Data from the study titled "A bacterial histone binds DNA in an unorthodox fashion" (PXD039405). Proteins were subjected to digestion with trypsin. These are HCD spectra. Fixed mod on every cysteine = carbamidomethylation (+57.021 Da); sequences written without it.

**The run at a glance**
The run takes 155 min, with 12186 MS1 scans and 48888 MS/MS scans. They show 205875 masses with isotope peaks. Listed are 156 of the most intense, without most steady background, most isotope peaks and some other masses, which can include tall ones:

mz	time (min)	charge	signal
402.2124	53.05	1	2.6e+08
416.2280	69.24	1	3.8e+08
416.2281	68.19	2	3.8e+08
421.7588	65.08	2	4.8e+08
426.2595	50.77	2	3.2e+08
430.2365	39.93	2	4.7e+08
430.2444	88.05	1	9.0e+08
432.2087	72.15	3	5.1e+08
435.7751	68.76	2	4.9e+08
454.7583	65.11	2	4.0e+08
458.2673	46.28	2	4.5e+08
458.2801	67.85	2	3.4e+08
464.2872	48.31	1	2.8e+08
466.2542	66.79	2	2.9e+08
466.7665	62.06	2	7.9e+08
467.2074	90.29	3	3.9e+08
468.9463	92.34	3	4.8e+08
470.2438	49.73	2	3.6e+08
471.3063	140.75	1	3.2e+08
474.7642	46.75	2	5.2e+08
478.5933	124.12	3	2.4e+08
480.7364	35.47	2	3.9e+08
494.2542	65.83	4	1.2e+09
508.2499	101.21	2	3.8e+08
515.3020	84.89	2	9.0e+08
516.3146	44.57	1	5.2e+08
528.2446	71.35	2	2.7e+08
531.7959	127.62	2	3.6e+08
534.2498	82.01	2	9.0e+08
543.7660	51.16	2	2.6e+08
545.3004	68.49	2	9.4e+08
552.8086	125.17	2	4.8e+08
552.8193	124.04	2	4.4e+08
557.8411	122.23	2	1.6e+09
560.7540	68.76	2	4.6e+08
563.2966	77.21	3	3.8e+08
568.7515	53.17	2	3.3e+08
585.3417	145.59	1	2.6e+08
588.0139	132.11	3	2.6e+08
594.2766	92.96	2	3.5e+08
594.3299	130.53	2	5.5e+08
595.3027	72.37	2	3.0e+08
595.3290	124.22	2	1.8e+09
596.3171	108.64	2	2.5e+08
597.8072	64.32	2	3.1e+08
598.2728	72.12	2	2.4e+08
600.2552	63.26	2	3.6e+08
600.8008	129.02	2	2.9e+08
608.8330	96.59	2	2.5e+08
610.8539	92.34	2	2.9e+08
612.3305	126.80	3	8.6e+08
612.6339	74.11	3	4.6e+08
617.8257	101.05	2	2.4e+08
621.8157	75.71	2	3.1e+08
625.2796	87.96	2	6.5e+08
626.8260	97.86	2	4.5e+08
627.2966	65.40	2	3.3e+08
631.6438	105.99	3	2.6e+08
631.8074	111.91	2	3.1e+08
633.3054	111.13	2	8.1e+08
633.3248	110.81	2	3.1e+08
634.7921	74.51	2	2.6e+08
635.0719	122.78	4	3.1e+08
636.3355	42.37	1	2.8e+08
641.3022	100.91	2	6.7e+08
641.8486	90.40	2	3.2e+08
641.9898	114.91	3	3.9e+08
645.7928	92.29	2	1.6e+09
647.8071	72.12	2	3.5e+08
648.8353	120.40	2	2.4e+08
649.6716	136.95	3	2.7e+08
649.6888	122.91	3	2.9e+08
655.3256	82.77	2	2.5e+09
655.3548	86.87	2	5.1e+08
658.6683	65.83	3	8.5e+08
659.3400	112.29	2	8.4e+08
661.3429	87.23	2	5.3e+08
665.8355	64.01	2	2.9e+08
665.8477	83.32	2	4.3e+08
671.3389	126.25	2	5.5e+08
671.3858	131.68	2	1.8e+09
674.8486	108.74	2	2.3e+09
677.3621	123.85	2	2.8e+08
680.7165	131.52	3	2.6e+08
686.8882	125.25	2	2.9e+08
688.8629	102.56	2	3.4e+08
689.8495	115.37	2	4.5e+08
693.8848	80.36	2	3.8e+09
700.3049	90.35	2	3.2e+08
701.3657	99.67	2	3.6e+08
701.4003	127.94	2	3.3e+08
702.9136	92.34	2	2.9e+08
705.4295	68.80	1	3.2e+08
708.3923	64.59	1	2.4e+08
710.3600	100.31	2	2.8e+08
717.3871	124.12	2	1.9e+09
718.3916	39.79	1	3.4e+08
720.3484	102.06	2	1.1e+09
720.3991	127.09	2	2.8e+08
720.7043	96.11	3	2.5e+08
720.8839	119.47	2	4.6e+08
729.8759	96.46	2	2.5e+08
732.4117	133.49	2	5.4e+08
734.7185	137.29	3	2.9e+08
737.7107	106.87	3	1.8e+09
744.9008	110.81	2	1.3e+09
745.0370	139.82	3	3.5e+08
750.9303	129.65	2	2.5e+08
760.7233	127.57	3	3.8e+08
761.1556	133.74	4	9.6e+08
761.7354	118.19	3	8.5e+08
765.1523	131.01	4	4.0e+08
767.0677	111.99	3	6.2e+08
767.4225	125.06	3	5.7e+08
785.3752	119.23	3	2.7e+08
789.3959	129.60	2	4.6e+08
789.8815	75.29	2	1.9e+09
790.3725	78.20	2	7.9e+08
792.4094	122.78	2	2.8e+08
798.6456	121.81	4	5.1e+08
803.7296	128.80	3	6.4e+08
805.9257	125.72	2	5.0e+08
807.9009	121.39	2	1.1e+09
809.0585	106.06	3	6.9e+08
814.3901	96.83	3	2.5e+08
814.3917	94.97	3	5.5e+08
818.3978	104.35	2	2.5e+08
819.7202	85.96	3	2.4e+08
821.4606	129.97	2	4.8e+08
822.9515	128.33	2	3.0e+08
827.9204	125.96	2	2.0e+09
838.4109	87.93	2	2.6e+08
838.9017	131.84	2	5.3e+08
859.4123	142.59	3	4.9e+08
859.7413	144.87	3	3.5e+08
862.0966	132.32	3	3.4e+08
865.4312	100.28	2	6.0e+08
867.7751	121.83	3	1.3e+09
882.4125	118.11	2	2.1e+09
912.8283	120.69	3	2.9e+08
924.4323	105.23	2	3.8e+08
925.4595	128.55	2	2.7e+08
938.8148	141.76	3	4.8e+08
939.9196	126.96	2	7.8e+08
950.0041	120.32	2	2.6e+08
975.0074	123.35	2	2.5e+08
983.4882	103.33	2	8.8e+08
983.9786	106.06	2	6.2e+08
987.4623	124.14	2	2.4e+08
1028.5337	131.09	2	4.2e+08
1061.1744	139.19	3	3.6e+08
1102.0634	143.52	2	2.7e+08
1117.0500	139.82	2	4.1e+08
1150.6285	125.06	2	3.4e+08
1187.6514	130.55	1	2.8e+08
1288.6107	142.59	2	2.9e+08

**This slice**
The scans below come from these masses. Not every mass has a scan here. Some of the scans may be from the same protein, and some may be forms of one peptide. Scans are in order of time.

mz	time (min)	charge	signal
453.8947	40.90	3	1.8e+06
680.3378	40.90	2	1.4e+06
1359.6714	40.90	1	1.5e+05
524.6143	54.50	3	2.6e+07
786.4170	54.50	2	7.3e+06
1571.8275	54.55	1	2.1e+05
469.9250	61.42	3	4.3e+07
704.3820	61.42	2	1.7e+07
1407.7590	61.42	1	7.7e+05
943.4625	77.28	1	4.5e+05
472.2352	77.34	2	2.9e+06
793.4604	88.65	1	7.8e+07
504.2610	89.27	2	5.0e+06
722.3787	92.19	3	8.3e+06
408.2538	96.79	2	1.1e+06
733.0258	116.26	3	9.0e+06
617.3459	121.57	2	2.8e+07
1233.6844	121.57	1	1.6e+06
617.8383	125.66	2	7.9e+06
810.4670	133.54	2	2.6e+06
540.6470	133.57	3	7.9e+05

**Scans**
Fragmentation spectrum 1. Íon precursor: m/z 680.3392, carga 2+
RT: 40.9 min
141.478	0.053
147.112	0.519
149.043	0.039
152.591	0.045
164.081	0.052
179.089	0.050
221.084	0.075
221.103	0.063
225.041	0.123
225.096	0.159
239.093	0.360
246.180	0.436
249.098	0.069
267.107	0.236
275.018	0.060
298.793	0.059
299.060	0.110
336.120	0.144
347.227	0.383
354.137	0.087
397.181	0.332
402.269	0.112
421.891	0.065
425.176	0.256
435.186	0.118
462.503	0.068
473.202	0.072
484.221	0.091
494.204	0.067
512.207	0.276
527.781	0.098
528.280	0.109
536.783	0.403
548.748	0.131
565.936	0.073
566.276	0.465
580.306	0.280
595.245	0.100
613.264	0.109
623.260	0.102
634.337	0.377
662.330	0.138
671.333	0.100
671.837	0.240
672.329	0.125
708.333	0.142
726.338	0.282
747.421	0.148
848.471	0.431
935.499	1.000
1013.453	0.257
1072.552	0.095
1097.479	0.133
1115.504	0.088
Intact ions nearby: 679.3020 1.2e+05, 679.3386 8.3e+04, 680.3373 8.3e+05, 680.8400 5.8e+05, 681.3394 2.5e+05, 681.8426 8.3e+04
Ranked matches:
1) ASEHSTITADTVK (almost certain, 99%)
Fragment assignments: 147.112: y(1) | 225.096: internal HS | 246.180: y(2) | 249.098: internal EH-H2O | 267.107: internal EH | 347.227: y(3) | 354.137: internal SEH | 397.181: a(4) | 425.176: b(4) | 512.207: b(5) | 527.781: y(10)-H2O++ | 528.280: y(10)-H2O++ M+1 | 536.783: y(10)++ | 548.748: b(11)-H2O++ | 595.245: b(6)-H2O | 634.337: y(6) | 671.333: parent-H2O++ | 708.333: b(7)-H2O | 726.338: b(7) | 747.421: y(7) | 848.471: y(8) | 935.499: y(9) | 1013.453: b(10) | 1072.552: y(10)

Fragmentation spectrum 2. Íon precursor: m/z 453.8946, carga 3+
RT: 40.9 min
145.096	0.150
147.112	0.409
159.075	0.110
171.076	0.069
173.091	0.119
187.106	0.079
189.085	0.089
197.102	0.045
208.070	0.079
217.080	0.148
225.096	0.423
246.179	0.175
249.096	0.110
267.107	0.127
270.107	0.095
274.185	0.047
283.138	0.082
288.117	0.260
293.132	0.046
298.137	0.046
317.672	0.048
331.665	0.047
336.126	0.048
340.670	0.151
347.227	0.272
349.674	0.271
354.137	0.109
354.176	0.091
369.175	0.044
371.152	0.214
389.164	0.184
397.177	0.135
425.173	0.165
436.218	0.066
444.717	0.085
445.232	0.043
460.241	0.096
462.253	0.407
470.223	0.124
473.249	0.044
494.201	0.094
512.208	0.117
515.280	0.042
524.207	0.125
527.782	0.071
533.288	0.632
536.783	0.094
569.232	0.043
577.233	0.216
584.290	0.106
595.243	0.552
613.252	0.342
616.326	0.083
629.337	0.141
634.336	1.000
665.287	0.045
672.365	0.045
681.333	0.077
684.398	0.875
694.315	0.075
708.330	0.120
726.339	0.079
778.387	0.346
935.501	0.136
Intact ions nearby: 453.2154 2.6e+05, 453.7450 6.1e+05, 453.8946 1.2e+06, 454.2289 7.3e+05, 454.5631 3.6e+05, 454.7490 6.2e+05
Same neutral mass as scan 1, in a different charge state and at about the same time. Recurring here: scan 1's b(5), b(7), y(1), y(2), y(3), y(6), y(9) and y(10)++.
Ranked matches:
1) ASEHSTITADTVK (almost certain, 99%)
Fragment assignments: 145.096: internal TA-CO | 147.112: y(1) | 159.075: b(2) | 171.076: internal ST-H2O | 173.091: internal TA | 189.085: internal ST | 197.102: internal HS-CO | 217.080: internal SE | 225.096: internal HS | 246.179: y(2) | 249.096: internal EH-H2O | 267.107: internal EH | 270.107: b(3)-H2O | 288.117: b(3) | 317.672: y(6)++ | 336.126: internal SEH-H2O | 347.227: y(3) | 354.137: internal SEH | 389.164: internal TADT | 397.177: a(4) | 425.173: b(4) | 445.232: y(4)-NH3 | 462.253: y(4) | 494.201: b(5)-H2O | 512.208: b(5) | 515.280: y(5)-H2O | 527.782: y(10)-H2O++ | 533.288: y(5) | 536.783: y(10)++ | 595.243: b(6)-H2O | 613.252: b(6) | 616.326: y(6)-H2O | 634.336: y(6) | 708.330: b(7)-H2O | 726.339: b(7) | 935.501: y(9)

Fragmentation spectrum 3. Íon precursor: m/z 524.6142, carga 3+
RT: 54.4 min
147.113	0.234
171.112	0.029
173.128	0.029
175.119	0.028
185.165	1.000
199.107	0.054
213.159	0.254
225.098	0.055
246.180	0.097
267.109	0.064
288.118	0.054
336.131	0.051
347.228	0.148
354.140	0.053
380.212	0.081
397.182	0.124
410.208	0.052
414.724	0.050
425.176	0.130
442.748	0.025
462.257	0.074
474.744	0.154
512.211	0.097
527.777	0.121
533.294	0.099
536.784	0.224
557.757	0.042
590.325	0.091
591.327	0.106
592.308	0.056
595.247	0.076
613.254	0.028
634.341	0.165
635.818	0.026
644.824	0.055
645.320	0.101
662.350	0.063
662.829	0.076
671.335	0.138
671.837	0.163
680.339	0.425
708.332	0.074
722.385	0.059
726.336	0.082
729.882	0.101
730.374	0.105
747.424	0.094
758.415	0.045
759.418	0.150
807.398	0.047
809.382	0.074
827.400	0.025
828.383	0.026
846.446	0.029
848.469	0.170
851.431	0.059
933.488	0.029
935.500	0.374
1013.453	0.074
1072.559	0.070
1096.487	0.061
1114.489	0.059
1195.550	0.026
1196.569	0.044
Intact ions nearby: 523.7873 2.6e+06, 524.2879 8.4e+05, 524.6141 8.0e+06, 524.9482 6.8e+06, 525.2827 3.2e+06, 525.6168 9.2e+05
Compared with scan 1, this peptide measures about 212.16 Da heavier. Recurring here: scan 1's y(2), y(3), y(6), y(7), y(8), y(9), y(10) and y(10)++.
Ranked matches:
1) LVASEHSTITADTVK (almost certain, 99%)
Fragment assignments: 147.113: y(1) | 171.112: internal VA | 185.165: a(2) | 213.159: b(2) | 225.098: internal HS | 246.180: y(2) | 267.109: internal EH | 288.118: internal ASE | 336.131: internal SEH-H2O | 347.228: y(3) | 354.140: internal SEH | 425.176: internal ASEH | 462.257: y(4) | 527.777: y(10)-H2O++ | 533.294: y(5) | 536.784: y(10)++ | 592.308: y(11)-H2O++ | 634.341: y(6) | 635.818: y(12)-H2O++ | 644.824: y(12)++ | 671.335: y(13)-H2O++ | 671.837: y(13)-H2O++ M+1 | 680.339: y(13)++ | 729.882: y(14)++ | 747.424: y(7) | 807.398: b(8)-H2O | 848.469: y(8) | 935.500: y(9) | 1072.559: y(10)

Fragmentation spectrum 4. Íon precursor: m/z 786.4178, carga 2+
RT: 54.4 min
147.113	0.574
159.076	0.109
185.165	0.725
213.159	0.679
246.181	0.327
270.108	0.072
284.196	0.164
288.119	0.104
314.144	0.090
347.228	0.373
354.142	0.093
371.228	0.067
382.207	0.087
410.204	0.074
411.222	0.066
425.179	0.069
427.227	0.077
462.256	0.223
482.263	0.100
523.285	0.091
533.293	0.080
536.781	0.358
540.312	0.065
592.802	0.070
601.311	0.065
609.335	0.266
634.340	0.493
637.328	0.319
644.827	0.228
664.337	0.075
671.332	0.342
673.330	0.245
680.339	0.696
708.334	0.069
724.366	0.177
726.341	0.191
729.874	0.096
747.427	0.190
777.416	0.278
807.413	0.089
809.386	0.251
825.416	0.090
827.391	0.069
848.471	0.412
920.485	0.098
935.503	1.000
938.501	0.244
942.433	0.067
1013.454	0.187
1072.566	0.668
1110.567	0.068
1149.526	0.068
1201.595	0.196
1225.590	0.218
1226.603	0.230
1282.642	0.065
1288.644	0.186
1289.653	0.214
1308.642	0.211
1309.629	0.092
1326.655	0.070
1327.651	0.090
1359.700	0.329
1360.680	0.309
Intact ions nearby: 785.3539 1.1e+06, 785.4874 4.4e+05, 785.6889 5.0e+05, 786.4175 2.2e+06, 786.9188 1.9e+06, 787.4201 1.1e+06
The same neutral mass as scan 3, in a different charge state and at about the same time. The peaks in common include scan 3's y(7), y(8), y(9), y(10), y(10)++, y(12)++, y(13)++ and y(14)++.
Ranked matches:
1) LVASEHSTITADTVK (almost certain, 99%)
Fragment assignments: 147.113: y(1) | 159.076: internal AS | 185.165: a(2) | 213.159: b(2) | 246.181: y(2) | 270.108: internal ASE-H2O | 284.196: b(3) | 288.119: internal ASE | 347.228: y(3) | 354.142: internal SEH | 371.228: b(4) | 425.179: internal ASEH | 462.256: y(4) | 482.263: b(5)-H2O | 533.293: y(5) | 536.781: y(10)++ | 592.802: y(11)-NH3++ | 601.311: y(11)++ | 609.335: a(6) | 634.340: y(6) | 637.328: b(6) | 644.827: y(12)++ | 671.332: y(13)-H2O++ | 680.339: y(13)++ | 724.366: b(7) | 729.874: y(14)++ | 747.427: y(7) | 777.416: parent-H2O++ | 807.413: b(8)-H2O | 825.416: b(8) | 848.471: y(8) | 920.485: b(9)-H2O | 935.503: y(9) | 938.501: b(9) | 1072.566: y(10) | 1110.567: b(11) | 1201.595: y(11) | 1225.590: b(12) | 1226.603: b(12) M+1 | 1288.644: y(12) | 1289.653: y(12) M+1 | 1308.642: b(13)-H2O | 1326.655: b(13) | 1327.651: b(13) M+1

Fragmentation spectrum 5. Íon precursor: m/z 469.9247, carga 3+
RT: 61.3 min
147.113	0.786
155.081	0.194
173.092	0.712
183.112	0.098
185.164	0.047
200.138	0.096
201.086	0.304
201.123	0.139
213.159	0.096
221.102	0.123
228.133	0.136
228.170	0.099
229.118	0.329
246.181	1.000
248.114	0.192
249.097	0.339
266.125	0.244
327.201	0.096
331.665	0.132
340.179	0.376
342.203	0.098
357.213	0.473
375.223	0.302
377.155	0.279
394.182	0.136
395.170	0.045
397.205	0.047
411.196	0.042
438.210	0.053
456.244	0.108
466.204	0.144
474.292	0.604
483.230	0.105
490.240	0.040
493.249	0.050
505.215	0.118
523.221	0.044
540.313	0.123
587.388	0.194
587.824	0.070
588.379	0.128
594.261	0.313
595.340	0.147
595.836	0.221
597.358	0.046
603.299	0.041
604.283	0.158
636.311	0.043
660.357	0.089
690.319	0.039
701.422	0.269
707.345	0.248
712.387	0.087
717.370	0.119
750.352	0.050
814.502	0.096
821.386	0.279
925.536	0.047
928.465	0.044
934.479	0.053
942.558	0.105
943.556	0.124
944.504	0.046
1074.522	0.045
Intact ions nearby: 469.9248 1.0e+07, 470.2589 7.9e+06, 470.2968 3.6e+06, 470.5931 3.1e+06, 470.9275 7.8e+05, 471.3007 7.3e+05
Ranked matches:
1) AEQHQLNIVEVK (almost certain, 99%)
Fragment assignments: 147.113: y(1) | 173.092: a(2) | 185.164: internal IV-CO | 200.138: internal LN-CO | 201.086: b(2) | 201.123: internal VE-CO | 213.159: internal IV | 228.133: internal LN | 228.170: y(2)-H2O | 229.118: internal VE | 246.181: y(2) | 266.125: internal QH | 327.201: internal NIV | 342.203: internal IVE | 357.213: y(3)-H2O | 375.223: y(3) | 377.155: internal EQH-H2O | 394.182: internal QHQ | 395.170: internal EQH | 411.196: b(7)++ | 438.210: a(4) | 456.244: internal NIVE | 466.204: b(4) | 474.292: y(4) | 493.249: internal HQLN | 523.221: internal EQHQ | 540.313: y(9)++ | 594.261: b(5) | 595.340: y(10)-H2O++ | 690.319: b(6)-NH3 | 701.422: y(6) | 707.345: b(6) | 814.502: y(7) | 821.386: b(7) | 925.536: y(8)-NH3 | 934.479: b(8) | 942.558: y(8) | 943.556: y(8) M+1

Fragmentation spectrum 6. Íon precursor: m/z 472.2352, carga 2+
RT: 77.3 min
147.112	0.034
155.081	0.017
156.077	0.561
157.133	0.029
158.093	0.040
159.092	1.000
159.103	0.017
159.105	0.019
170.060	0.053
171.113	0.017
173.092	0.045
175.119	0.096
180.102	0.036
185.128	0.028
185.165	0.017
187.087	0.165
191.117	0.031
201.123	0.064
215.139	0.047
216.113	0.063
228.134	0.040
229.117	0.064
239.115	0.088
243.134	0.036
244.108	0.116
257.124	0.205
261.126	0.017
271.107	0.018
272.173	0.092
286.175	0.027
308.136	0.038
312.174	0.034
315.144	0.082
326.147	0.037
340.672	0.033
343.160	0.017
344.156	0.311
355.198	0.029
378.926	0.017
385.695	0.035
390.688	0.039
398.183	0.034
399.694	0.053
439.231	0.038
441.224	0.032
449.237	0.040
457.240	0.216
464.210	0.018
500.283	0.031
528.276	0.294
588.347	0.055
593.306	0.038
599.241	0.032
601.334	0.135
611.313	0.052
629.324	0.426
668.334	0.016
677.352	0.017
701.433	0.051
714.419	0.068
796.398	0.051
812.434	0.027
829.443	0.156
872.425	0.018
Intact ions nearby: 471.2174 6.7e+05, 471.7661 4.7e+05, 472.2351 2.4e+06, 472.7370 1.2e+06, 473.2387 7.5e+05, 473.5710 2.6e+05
Ranked matches:
1) AGWTALSTH (almost certain, 99%)
Fragment assignments: 155.081: internal TA-H2O | 156.077: y(1) | 157.133: internal AL-CO | 159.092: imm W | 173.092: internal TA | 185.128: internal AL | 201.123: internal LS | 216.113: internal GW-CO | 239.115: y(2)-H2O | 244.108: internal GW | 257.124: y(2) | 286.175: internal TAL | 315.144: b(3) | 326.147: y(3)-H2O | 344.156: y(3) | 398.183: b(4)-H2O | 439.231: y(4)-H2O | 457.240: y(4) | 528.276: y(5) | 611.313: y(6)-H2O | 629.324: y(6) | 872.425: y(8)

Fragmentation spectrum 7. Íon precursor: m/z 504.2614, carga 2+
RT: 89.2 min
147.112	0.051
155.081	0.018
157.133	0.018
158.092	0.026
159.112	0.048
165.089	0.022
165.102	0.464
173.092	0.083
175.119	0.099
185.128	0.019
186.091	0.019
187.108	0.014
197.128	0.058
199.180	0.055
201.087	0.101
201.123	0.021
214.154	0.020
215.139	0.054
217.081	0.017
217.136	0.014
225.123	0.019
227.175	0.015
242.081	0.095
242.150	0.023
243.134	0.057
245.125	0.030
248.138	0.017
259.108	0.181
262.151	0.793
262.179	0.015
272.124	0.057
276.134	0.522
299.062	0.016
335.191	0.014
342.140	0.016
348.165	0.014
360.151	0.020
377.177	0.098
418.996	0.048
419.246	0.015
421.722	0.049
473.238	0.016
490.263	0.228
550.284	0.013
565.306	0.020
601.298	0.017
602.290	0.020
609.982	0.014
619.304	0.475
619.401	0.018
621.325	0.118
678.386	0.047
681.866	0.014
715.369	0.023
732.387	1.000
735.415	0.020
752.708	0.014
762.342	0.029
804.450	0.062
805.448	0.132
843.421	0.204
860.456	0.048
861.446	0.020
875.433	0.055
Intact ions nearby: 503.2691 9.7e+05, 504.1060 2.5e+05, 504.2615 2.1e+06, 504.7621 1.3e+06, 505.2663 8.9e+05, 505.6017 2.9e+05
Ranked matches:
1) FQIEIDSR (almost certain, 99%)
Fragment assignments: 158.092: y(1)-NH3 | 175.119: y(1) | 214.154: internal QI-CO | 215.139: internal IE-CO | 225.123: internal IE-H2O | 242.150: internal QI | 243.134: internal IE | 245.125: y(2)-NH3 | 248.138: a(2) | 259.108: b(2)-NH3 | 262.151: y(2) | 276.134: b(2) | 360.151: y(3)-NH3 | 377.177: y(3) | 421.722: y(7)-H2O++ | 473.238: y(4)-NH3 | 490.263: y(4) | 601.298: y(5)-H2O | 619.304: y(5) | 732.387: y(6) | 843.421: y(7)-NH3

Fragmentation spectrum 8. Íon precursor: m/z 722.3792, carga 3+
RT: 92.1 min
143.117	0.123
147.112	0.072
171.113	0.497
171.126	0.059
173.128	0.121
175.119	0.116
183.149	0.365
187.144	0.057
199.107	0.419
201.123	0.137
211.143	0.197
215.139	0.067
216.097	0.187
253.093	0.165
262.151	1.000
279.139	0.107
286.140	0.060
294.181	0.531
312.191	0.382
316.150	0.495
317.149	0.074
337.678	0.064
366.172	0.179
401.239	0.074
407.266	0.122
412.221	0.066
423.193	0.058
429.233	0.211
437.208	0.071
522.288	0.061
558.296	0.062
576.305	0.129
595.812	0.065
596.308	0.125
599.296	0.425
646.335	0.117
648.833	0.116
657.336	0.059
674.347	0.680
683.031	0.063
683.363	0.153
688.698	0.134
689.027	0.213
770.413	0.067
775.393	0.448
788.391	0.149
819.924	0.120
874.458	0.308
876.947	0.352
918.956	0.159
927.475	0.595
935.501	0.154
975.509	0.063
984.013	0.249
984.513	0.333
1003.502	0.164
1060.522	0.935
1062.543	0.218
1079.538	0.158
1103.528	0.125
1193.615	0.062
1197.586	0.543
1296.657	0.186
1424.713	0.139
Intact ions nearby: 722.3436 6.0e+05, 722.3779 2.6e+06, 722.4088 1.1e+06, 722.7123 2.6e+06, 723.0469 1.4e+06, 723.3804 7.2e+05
Ranked matches:
1) TPLTNTLQVHGEVTPLSDSR (almost certain, 99%)
Fragment assignments: 171.113: a(2) | 173.128: internal VT-CO | 175.119: y(1) | 183.149: internal PL-CO | 187.144: internal LT-CO | 199.107: b(2) | 201.123: internal VT | 211.143: internal PL | 215.139: internal LT | 216.097: internal TN | 262.151: y(2) | 286.140: internal GEV | 294.181: b(3)-H2O | 312.191: b(3) | 316.150: internal LSD | 337.678: y(6)++ | 599.296: y(11)++ | 646.335: b(12)++ | 648.833: y(12)++ | 674.347: y(6) | 688.698: y(19)+++ | 689.027: y(19)+++ M+1 | 775.393: y(7) | 819.924: y(15)++ | 874.458: y(8) | 876.947: y(16)++ | 918.956: y(17)-NH3++ | 927.475: y(17)++ | 984.013: y(18)++ | 984.513: y(18)++ M+1 | 1003.502: y(9) | 1060.522: y(10) | 1197.586: y(11) | 1296.657: y(12) | 1424.713: y(13)

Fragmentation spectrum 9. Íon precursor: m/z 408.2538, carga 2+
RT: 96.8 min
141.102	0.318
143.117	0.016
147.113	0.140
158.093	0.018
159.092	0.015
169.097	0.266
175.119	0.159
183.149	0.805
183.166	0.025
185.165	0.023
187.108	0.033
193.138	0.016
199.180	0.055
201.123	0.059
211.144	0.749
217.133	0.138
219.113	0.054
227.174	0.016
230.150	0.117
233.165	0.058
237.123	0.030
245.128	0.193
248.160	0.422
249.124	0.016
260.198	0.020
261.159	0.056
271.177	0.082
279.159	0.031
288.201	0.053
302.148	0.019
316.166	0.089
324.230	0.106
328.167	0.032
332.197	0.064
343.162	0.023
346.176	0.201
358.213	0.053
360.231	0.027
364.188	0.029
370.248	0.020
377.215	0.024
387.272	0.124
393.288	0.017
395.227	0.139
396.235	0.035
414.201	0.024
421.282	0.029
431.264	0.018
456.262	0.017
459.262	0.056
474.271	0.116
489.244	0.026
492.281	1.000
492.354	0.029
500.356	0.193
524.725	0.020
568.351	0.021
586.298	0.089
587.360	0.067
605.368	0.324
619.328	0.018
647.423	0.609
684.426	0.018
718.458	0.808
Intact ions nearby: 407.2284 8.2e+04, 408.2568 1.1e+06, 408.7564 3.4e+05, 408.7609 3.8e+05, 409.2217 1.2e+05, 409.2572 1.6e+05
Ranked matches:
1) PLIPFTK (almost certain, 99%)
Fragment assignments: 147.113: y(1) | 183.149: a(2) | 199.180: internal LI-CO | 211.144: b(2) | 217.133: internal PF-CO | 227.174: internal LI | 230.150: y(2)-H2O | 245.128: internal PF | 248.160: y(2) | 249.124: internal FT | 324.230: b(3) | 328.167: internal PFT-H2O | 346.176: internal PFT | 358.213: internal IPF | 377.215: y(3)-H2O | 393.288: a(4) | 395.227: y(3) | 421.282: b(4) | 459.262: internal IPFT | 474.271: y(4)-H2O | 492.281: y(4) | 568.351: b(5) | 587.360: y(5)-H2O | 605.368: y(5) | 718.458: y(6)

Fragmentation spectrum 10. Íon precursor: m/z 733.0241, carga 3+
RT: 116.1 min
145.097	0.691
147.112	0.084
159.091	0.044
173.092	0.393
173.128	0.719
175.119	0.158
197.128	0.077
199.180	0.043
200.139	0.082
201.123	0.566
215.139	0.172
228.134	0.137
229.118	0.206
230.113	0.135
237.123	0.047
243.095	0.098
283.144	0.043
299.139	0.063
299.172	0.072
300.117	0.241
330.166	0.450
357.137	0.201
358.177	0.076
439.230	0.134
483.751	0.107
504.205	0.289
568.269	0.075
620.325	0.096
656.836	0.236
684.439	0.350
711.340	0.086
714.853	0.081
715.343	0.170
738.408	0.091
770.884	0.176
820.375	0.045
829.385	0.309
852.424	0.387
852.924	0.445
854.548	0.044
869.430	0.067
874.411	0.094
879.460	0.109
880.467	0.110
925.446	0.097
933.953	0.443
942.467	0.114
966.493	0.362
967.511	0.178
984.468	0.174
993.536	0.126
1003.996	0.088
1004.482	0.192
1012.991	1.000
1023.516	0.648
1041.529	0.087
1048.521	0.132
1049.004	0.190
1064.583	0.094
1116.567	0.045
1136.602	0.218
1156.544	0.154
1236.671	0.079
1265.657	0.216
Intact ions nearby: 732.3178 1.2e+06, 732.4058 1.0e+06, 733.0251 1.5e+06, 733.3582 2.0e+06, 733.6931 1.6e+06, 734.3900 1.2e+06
Ranked matches:
1) TAGTYYLDRDVINFETYR (almost certain, 99%)
Fragment assignments: 145.097: a(2) | 173.092: b(2) | 175.119: y(1) | 200.139: internal IN-CO | 201.123: internal LD-CO | 228.134: internal IN | 229.118: internal LD | 230.113: b(3) | 358.177: y(5)++ | 439.230: y(3) | 568.269: y(4) | 656.836: y(10)++ | 715.343: y(5) | 770.884: y(12)++ | 829.385: y(6) | 852.424: y(13)++ | 852.924: y(13)++ M+1 | 925.446: y(7)-NH3 | 933.953: y(14)++ | 942.467: y(7) | 1003.996: y(16)-H2O++ | 1004.482: y(16)-NH3++ | 1012.991: y(16)++ | 1023.516: y(8)-H2O | 1041.529: y(8)

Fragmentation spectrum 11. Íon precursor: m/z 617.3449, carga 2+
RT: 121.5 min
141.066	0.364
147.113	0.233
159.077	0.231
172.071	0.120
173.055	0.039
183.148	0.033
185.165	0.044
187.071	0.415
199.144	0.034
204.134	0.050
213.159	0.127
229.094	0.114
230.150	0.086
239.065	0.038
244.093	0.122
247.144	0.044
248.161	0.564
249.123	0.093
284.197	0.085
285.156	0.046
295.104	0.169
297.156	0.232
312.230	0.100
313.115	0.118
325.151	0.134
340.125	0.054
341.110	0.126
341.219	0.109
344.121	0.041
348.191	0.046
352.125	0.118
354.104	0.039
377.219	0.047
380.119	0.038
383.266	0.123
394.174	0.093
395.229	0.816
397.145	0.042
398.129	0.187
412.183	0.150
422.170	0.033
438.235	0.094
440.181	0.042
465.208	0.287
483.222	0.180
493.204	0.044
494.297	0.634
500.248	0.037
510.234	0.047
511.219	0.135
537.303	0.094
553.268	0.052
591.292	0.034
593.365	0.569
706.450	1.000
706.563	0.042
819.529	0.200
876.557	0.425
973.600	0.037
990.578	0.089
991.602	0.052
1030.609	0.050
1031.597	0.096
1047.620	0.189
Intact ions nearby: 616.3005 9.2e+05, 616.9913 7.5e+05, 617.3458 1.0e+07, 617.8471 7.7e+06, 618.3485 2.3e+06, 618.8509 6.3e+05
Ranked matches:
1) ADGNGLLVVFTK (almost certain, 99%)
Fragment assignments: 147.113: y(1) | 159.077: a(2) | 172.071: internal GN | 173.055: internal DG | 185.165: internal LV-CO | 187.071: b(2) | 199.144: internal VV | 213.159: internal LV | 229.094: internal GNG | 230.150: y(2)-H2O | 244.093: b(3) | 247.144: internal VF | 248.161: y(2) | 249.123: internal FT | 284.197: internal GLL | 285.156: internal NGL | 312.230: internal LVV | 340.125: b(4)-H2O | 341.110: b(4)-NH3 | 344.121: internal DGNG | 348.191: internal VFT | 377.219: y(3)-H2O | 383.266: internal GLLV | 395.229: y(3) | 397.145: b(5)-H2O | 398.129: b(5)-NH3 | 494.297: y(4) | 510.234: b(6)-H2O | 511.219: b(6)-NH3 | 593.365: y(5) | 706.450: y(6) | 819.529: y(7) | 876.557: y(8) | 1047.620: y(10)

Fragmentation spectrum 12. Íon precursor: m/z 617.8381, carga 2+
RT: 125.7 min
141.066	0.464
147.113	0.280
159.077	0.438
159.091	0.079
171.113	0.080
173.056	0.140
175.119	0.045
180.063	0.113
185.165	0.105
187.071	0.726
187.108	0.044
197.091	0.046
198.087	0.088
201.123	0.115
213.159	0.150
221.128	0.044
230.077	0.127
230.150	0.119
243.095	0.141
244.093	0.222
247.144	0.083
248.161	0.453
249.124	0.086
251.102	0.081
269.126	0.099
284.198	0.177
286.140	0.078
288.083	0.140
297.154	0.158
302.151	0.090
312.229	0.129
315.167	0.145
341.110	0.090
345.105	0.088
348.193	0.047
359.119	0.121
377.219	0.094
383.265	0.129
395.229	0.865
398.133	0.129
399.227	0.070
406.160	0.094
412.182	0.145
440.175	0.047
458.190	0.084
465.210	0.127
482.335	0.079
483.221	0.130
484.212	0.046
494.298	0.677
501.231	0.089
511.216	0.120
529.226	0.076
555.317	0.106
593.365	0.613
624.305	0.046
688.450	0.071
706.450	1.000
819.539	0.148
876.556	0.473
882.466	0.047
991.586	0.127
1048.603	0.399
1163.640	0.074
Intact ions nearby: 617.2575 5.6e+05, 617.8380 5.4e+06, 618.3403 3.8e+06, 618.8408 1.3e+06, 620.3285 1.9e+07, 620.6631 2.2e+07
Compared with scan 11, the neutral mass is about 0.99 Da heavier. Shared peaks include scan 11's y(1), y(2), y(3), y(4), y(5), y(6), y(7) and y(8). Shifted by that mass: scan 11's y(10) to 1048.603.
Ranked matches:
1) ADGN(deam)GLLVVFTK (almost certain, 99%)
Fragment assignments: 147.113: y(1) | 159.077: a(2) | 171.113: internal GL | 173.056: internal DG | 185.165: internal LV-CO | 187.071: b(2) | 213.159: internal LV | 221.128: internal FT-CO | 230.077: internal GN(deam)G | 230.150: y(2)-H2O | 244.093: b(3) | 247.144: internal VF | 248.161: y(2) | 249.124: internal FT | 284.198: internal GLL | 286.140: internal N(deam)GL | 288.083: internal DGN(deam) | 312.229: internal LVV | 341.110: b(4)-H2O | 345.105: internal DGN(deam)G | 348.193: internal VFT | 359.119: b(4) | 377.219: y(3)-H2O | 383.265: internal GLLV | 395.229: y(3) | 398.133: b(5)-H2O | 399.227: internal N(deam)GLL | 494.298: y(4) | 501.231: a(6) | 511.216: b(6)-H2O | 529.226: b(6) | 593.365: y(5) | 624.305: b(7)-H2O | 706.450: y(6) | 819.539: y(7) | 876.556: y(8) | 991.586: y(9) | 1048.603: y(10) | 1163.640: y(11)

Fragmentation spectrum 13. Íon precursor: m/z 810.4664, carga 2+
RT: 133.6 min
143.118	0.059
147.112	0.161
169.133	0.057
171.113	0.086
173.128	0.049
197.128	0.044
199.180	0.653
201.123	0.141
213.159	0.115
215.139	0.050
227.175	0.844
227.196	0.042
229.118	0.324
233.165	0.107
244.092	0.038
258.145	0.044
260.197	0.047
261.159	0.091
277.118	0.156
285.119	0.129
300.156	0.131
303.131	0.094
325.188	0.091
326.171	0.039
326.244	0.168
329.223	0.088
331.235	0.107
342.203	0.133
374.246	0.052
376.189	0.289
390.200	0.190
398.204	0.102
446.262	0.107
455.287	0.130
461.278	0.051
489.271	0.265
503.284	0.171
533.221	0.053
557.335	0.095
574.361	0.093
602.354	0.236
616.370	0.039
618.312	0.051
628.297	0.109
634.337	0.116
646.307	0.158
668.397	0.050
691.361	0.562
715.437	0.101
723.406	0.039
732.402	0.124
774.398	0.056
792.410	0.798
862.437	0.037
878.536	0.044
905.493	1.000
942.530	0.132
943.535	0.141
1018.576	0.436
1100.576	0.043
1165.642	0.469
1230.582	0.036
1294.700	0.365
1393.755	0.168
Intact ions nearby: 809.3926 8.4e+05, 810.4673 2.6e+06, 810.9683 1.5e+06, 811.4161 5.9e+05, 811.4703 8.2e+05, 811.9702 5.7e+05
Ranked matches:
1) LLVEFIITGSTDAIK (almost certain, 99%)
Fragment assignments: 147.112: y(1) | 197.128: internal IT-H2O | 199.180: a(2) | 201.123: internal VE-CO | 213.159: internal LV | 215.139: internal IT | 227.175: b(2) | 229.118: internal VE | 233.165: internal FI-CO | 260.197: y(2) | 261.159: internal FI | 277.118: internal EF | 300.156: internal DAI | 326.244: b(3) | 331.235: y(3) | 342.203: internal LVE | 374.246: internal FII | 376.189: internal VEF | 390.200: internal EFI | 446.262: y(4) | 455.287: b(4) | 489.271: internal LVEF | 503.284: internal EFII | 574.361: a(5) | 602.354: b(5) | 634.337: y(6) | 691.361: y(7) | 715.437: b(6) | 774.398: y(8)-H2O | 792.410: y(8) | 905.493: y(9) | 1018.576: y(10) | 1165.642: y(11) | 1294.700: y(12) | 1393.755: y(13)

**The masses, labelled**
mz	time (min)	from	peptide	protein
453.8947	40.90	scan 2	ASEHSTITADTVK	Uncharacterized protein (Q6MHP1)
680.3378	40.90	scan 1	ASEHSTITADTVK	Uncharacterized protein (Q6MHP1)
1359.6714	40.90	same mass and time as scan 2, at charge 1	ASEHSTITADTVK	Uncharacterized protein (Q6MHP1)
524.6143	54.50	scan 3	LVASEHSTITADTVK	Uncharacterized protein (Q6MHP1)
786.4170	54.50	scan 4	LVASEHSTITADTVK	Uncharacterized protein (Q6MHP1)
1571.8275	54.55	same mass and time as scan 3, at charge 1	LVASEHSTITADTVK	Uncharacterized protein (Q6MHP1)
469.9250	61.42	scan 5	AEQHQLNIVEVK	Uncharacterized protein (Q6MHP1)
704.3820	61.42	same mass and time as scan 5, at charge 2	AEQHQLNIVEVK	Uncharacterized protein (Q6MHP1)
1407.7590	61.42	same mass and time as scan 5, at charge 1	AEQHQLNIVEVK	Uncharacterized protein (Q6MHP1)
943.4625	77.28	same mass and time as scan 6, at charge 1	AGWTALSTH	DOMON-like domain-containing protein (Q6MKA7)
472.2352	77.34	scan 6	AGWTALSTH	DOMON-like domain-containing protein (Q6MKA7)
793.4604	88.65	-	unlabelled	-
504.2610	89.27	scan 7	FQIEIDSR	DOMON-like domain-containing protein (Q6MKA7)
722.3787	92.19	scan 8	TPLTNTLQVHGEVTPLSDSR	DOMON-like domain-containing protein (Q6MKA7)
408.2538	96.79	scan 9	PLIPFTK	DOMON-like domain-containing protein (Q6MKA7)
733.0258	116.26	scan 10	TAGTYYLDRDVINFETYR	Uncharacterized protein (Q6MHP1)
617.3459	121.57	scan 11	ADGNGLLVVFTK	Uncharacterized protein (Q6MHP1)
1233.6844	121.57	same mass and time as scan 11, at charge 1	ADGNGLLVVFTK	Uncharacterized protein (Q6MHP1)
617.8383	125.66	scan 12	ADGN(deam)GLLVVFTK	Uncharacterized protein (Q6MHP1)
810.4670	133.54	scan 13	LLVEFIITGSTDAIK	DOMON-like domain-containing protein (Q6MKA7)
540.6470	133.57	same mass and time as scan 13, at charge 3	LLVEFIITGSTDAIK	DOMON-like domain-containing protein (Q6MKA7)

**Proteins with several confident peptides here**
- Scans 1, 2, 3, 4, 5, 10, 11 and 12: 5 peptides of Uncharacterized protein (Bd3499, Q6MHP1). These scans cover residues 28-42, 46-75 and 92-103 of its 103 residues.
- Scans 6, 7, 8, 9 and 13: 5 peptides of DOMON-like domain-containing protein (Bd2499, Q6MKA7). These scans cover residues 3-44, 123-130 and 169-177 of its 177 residues.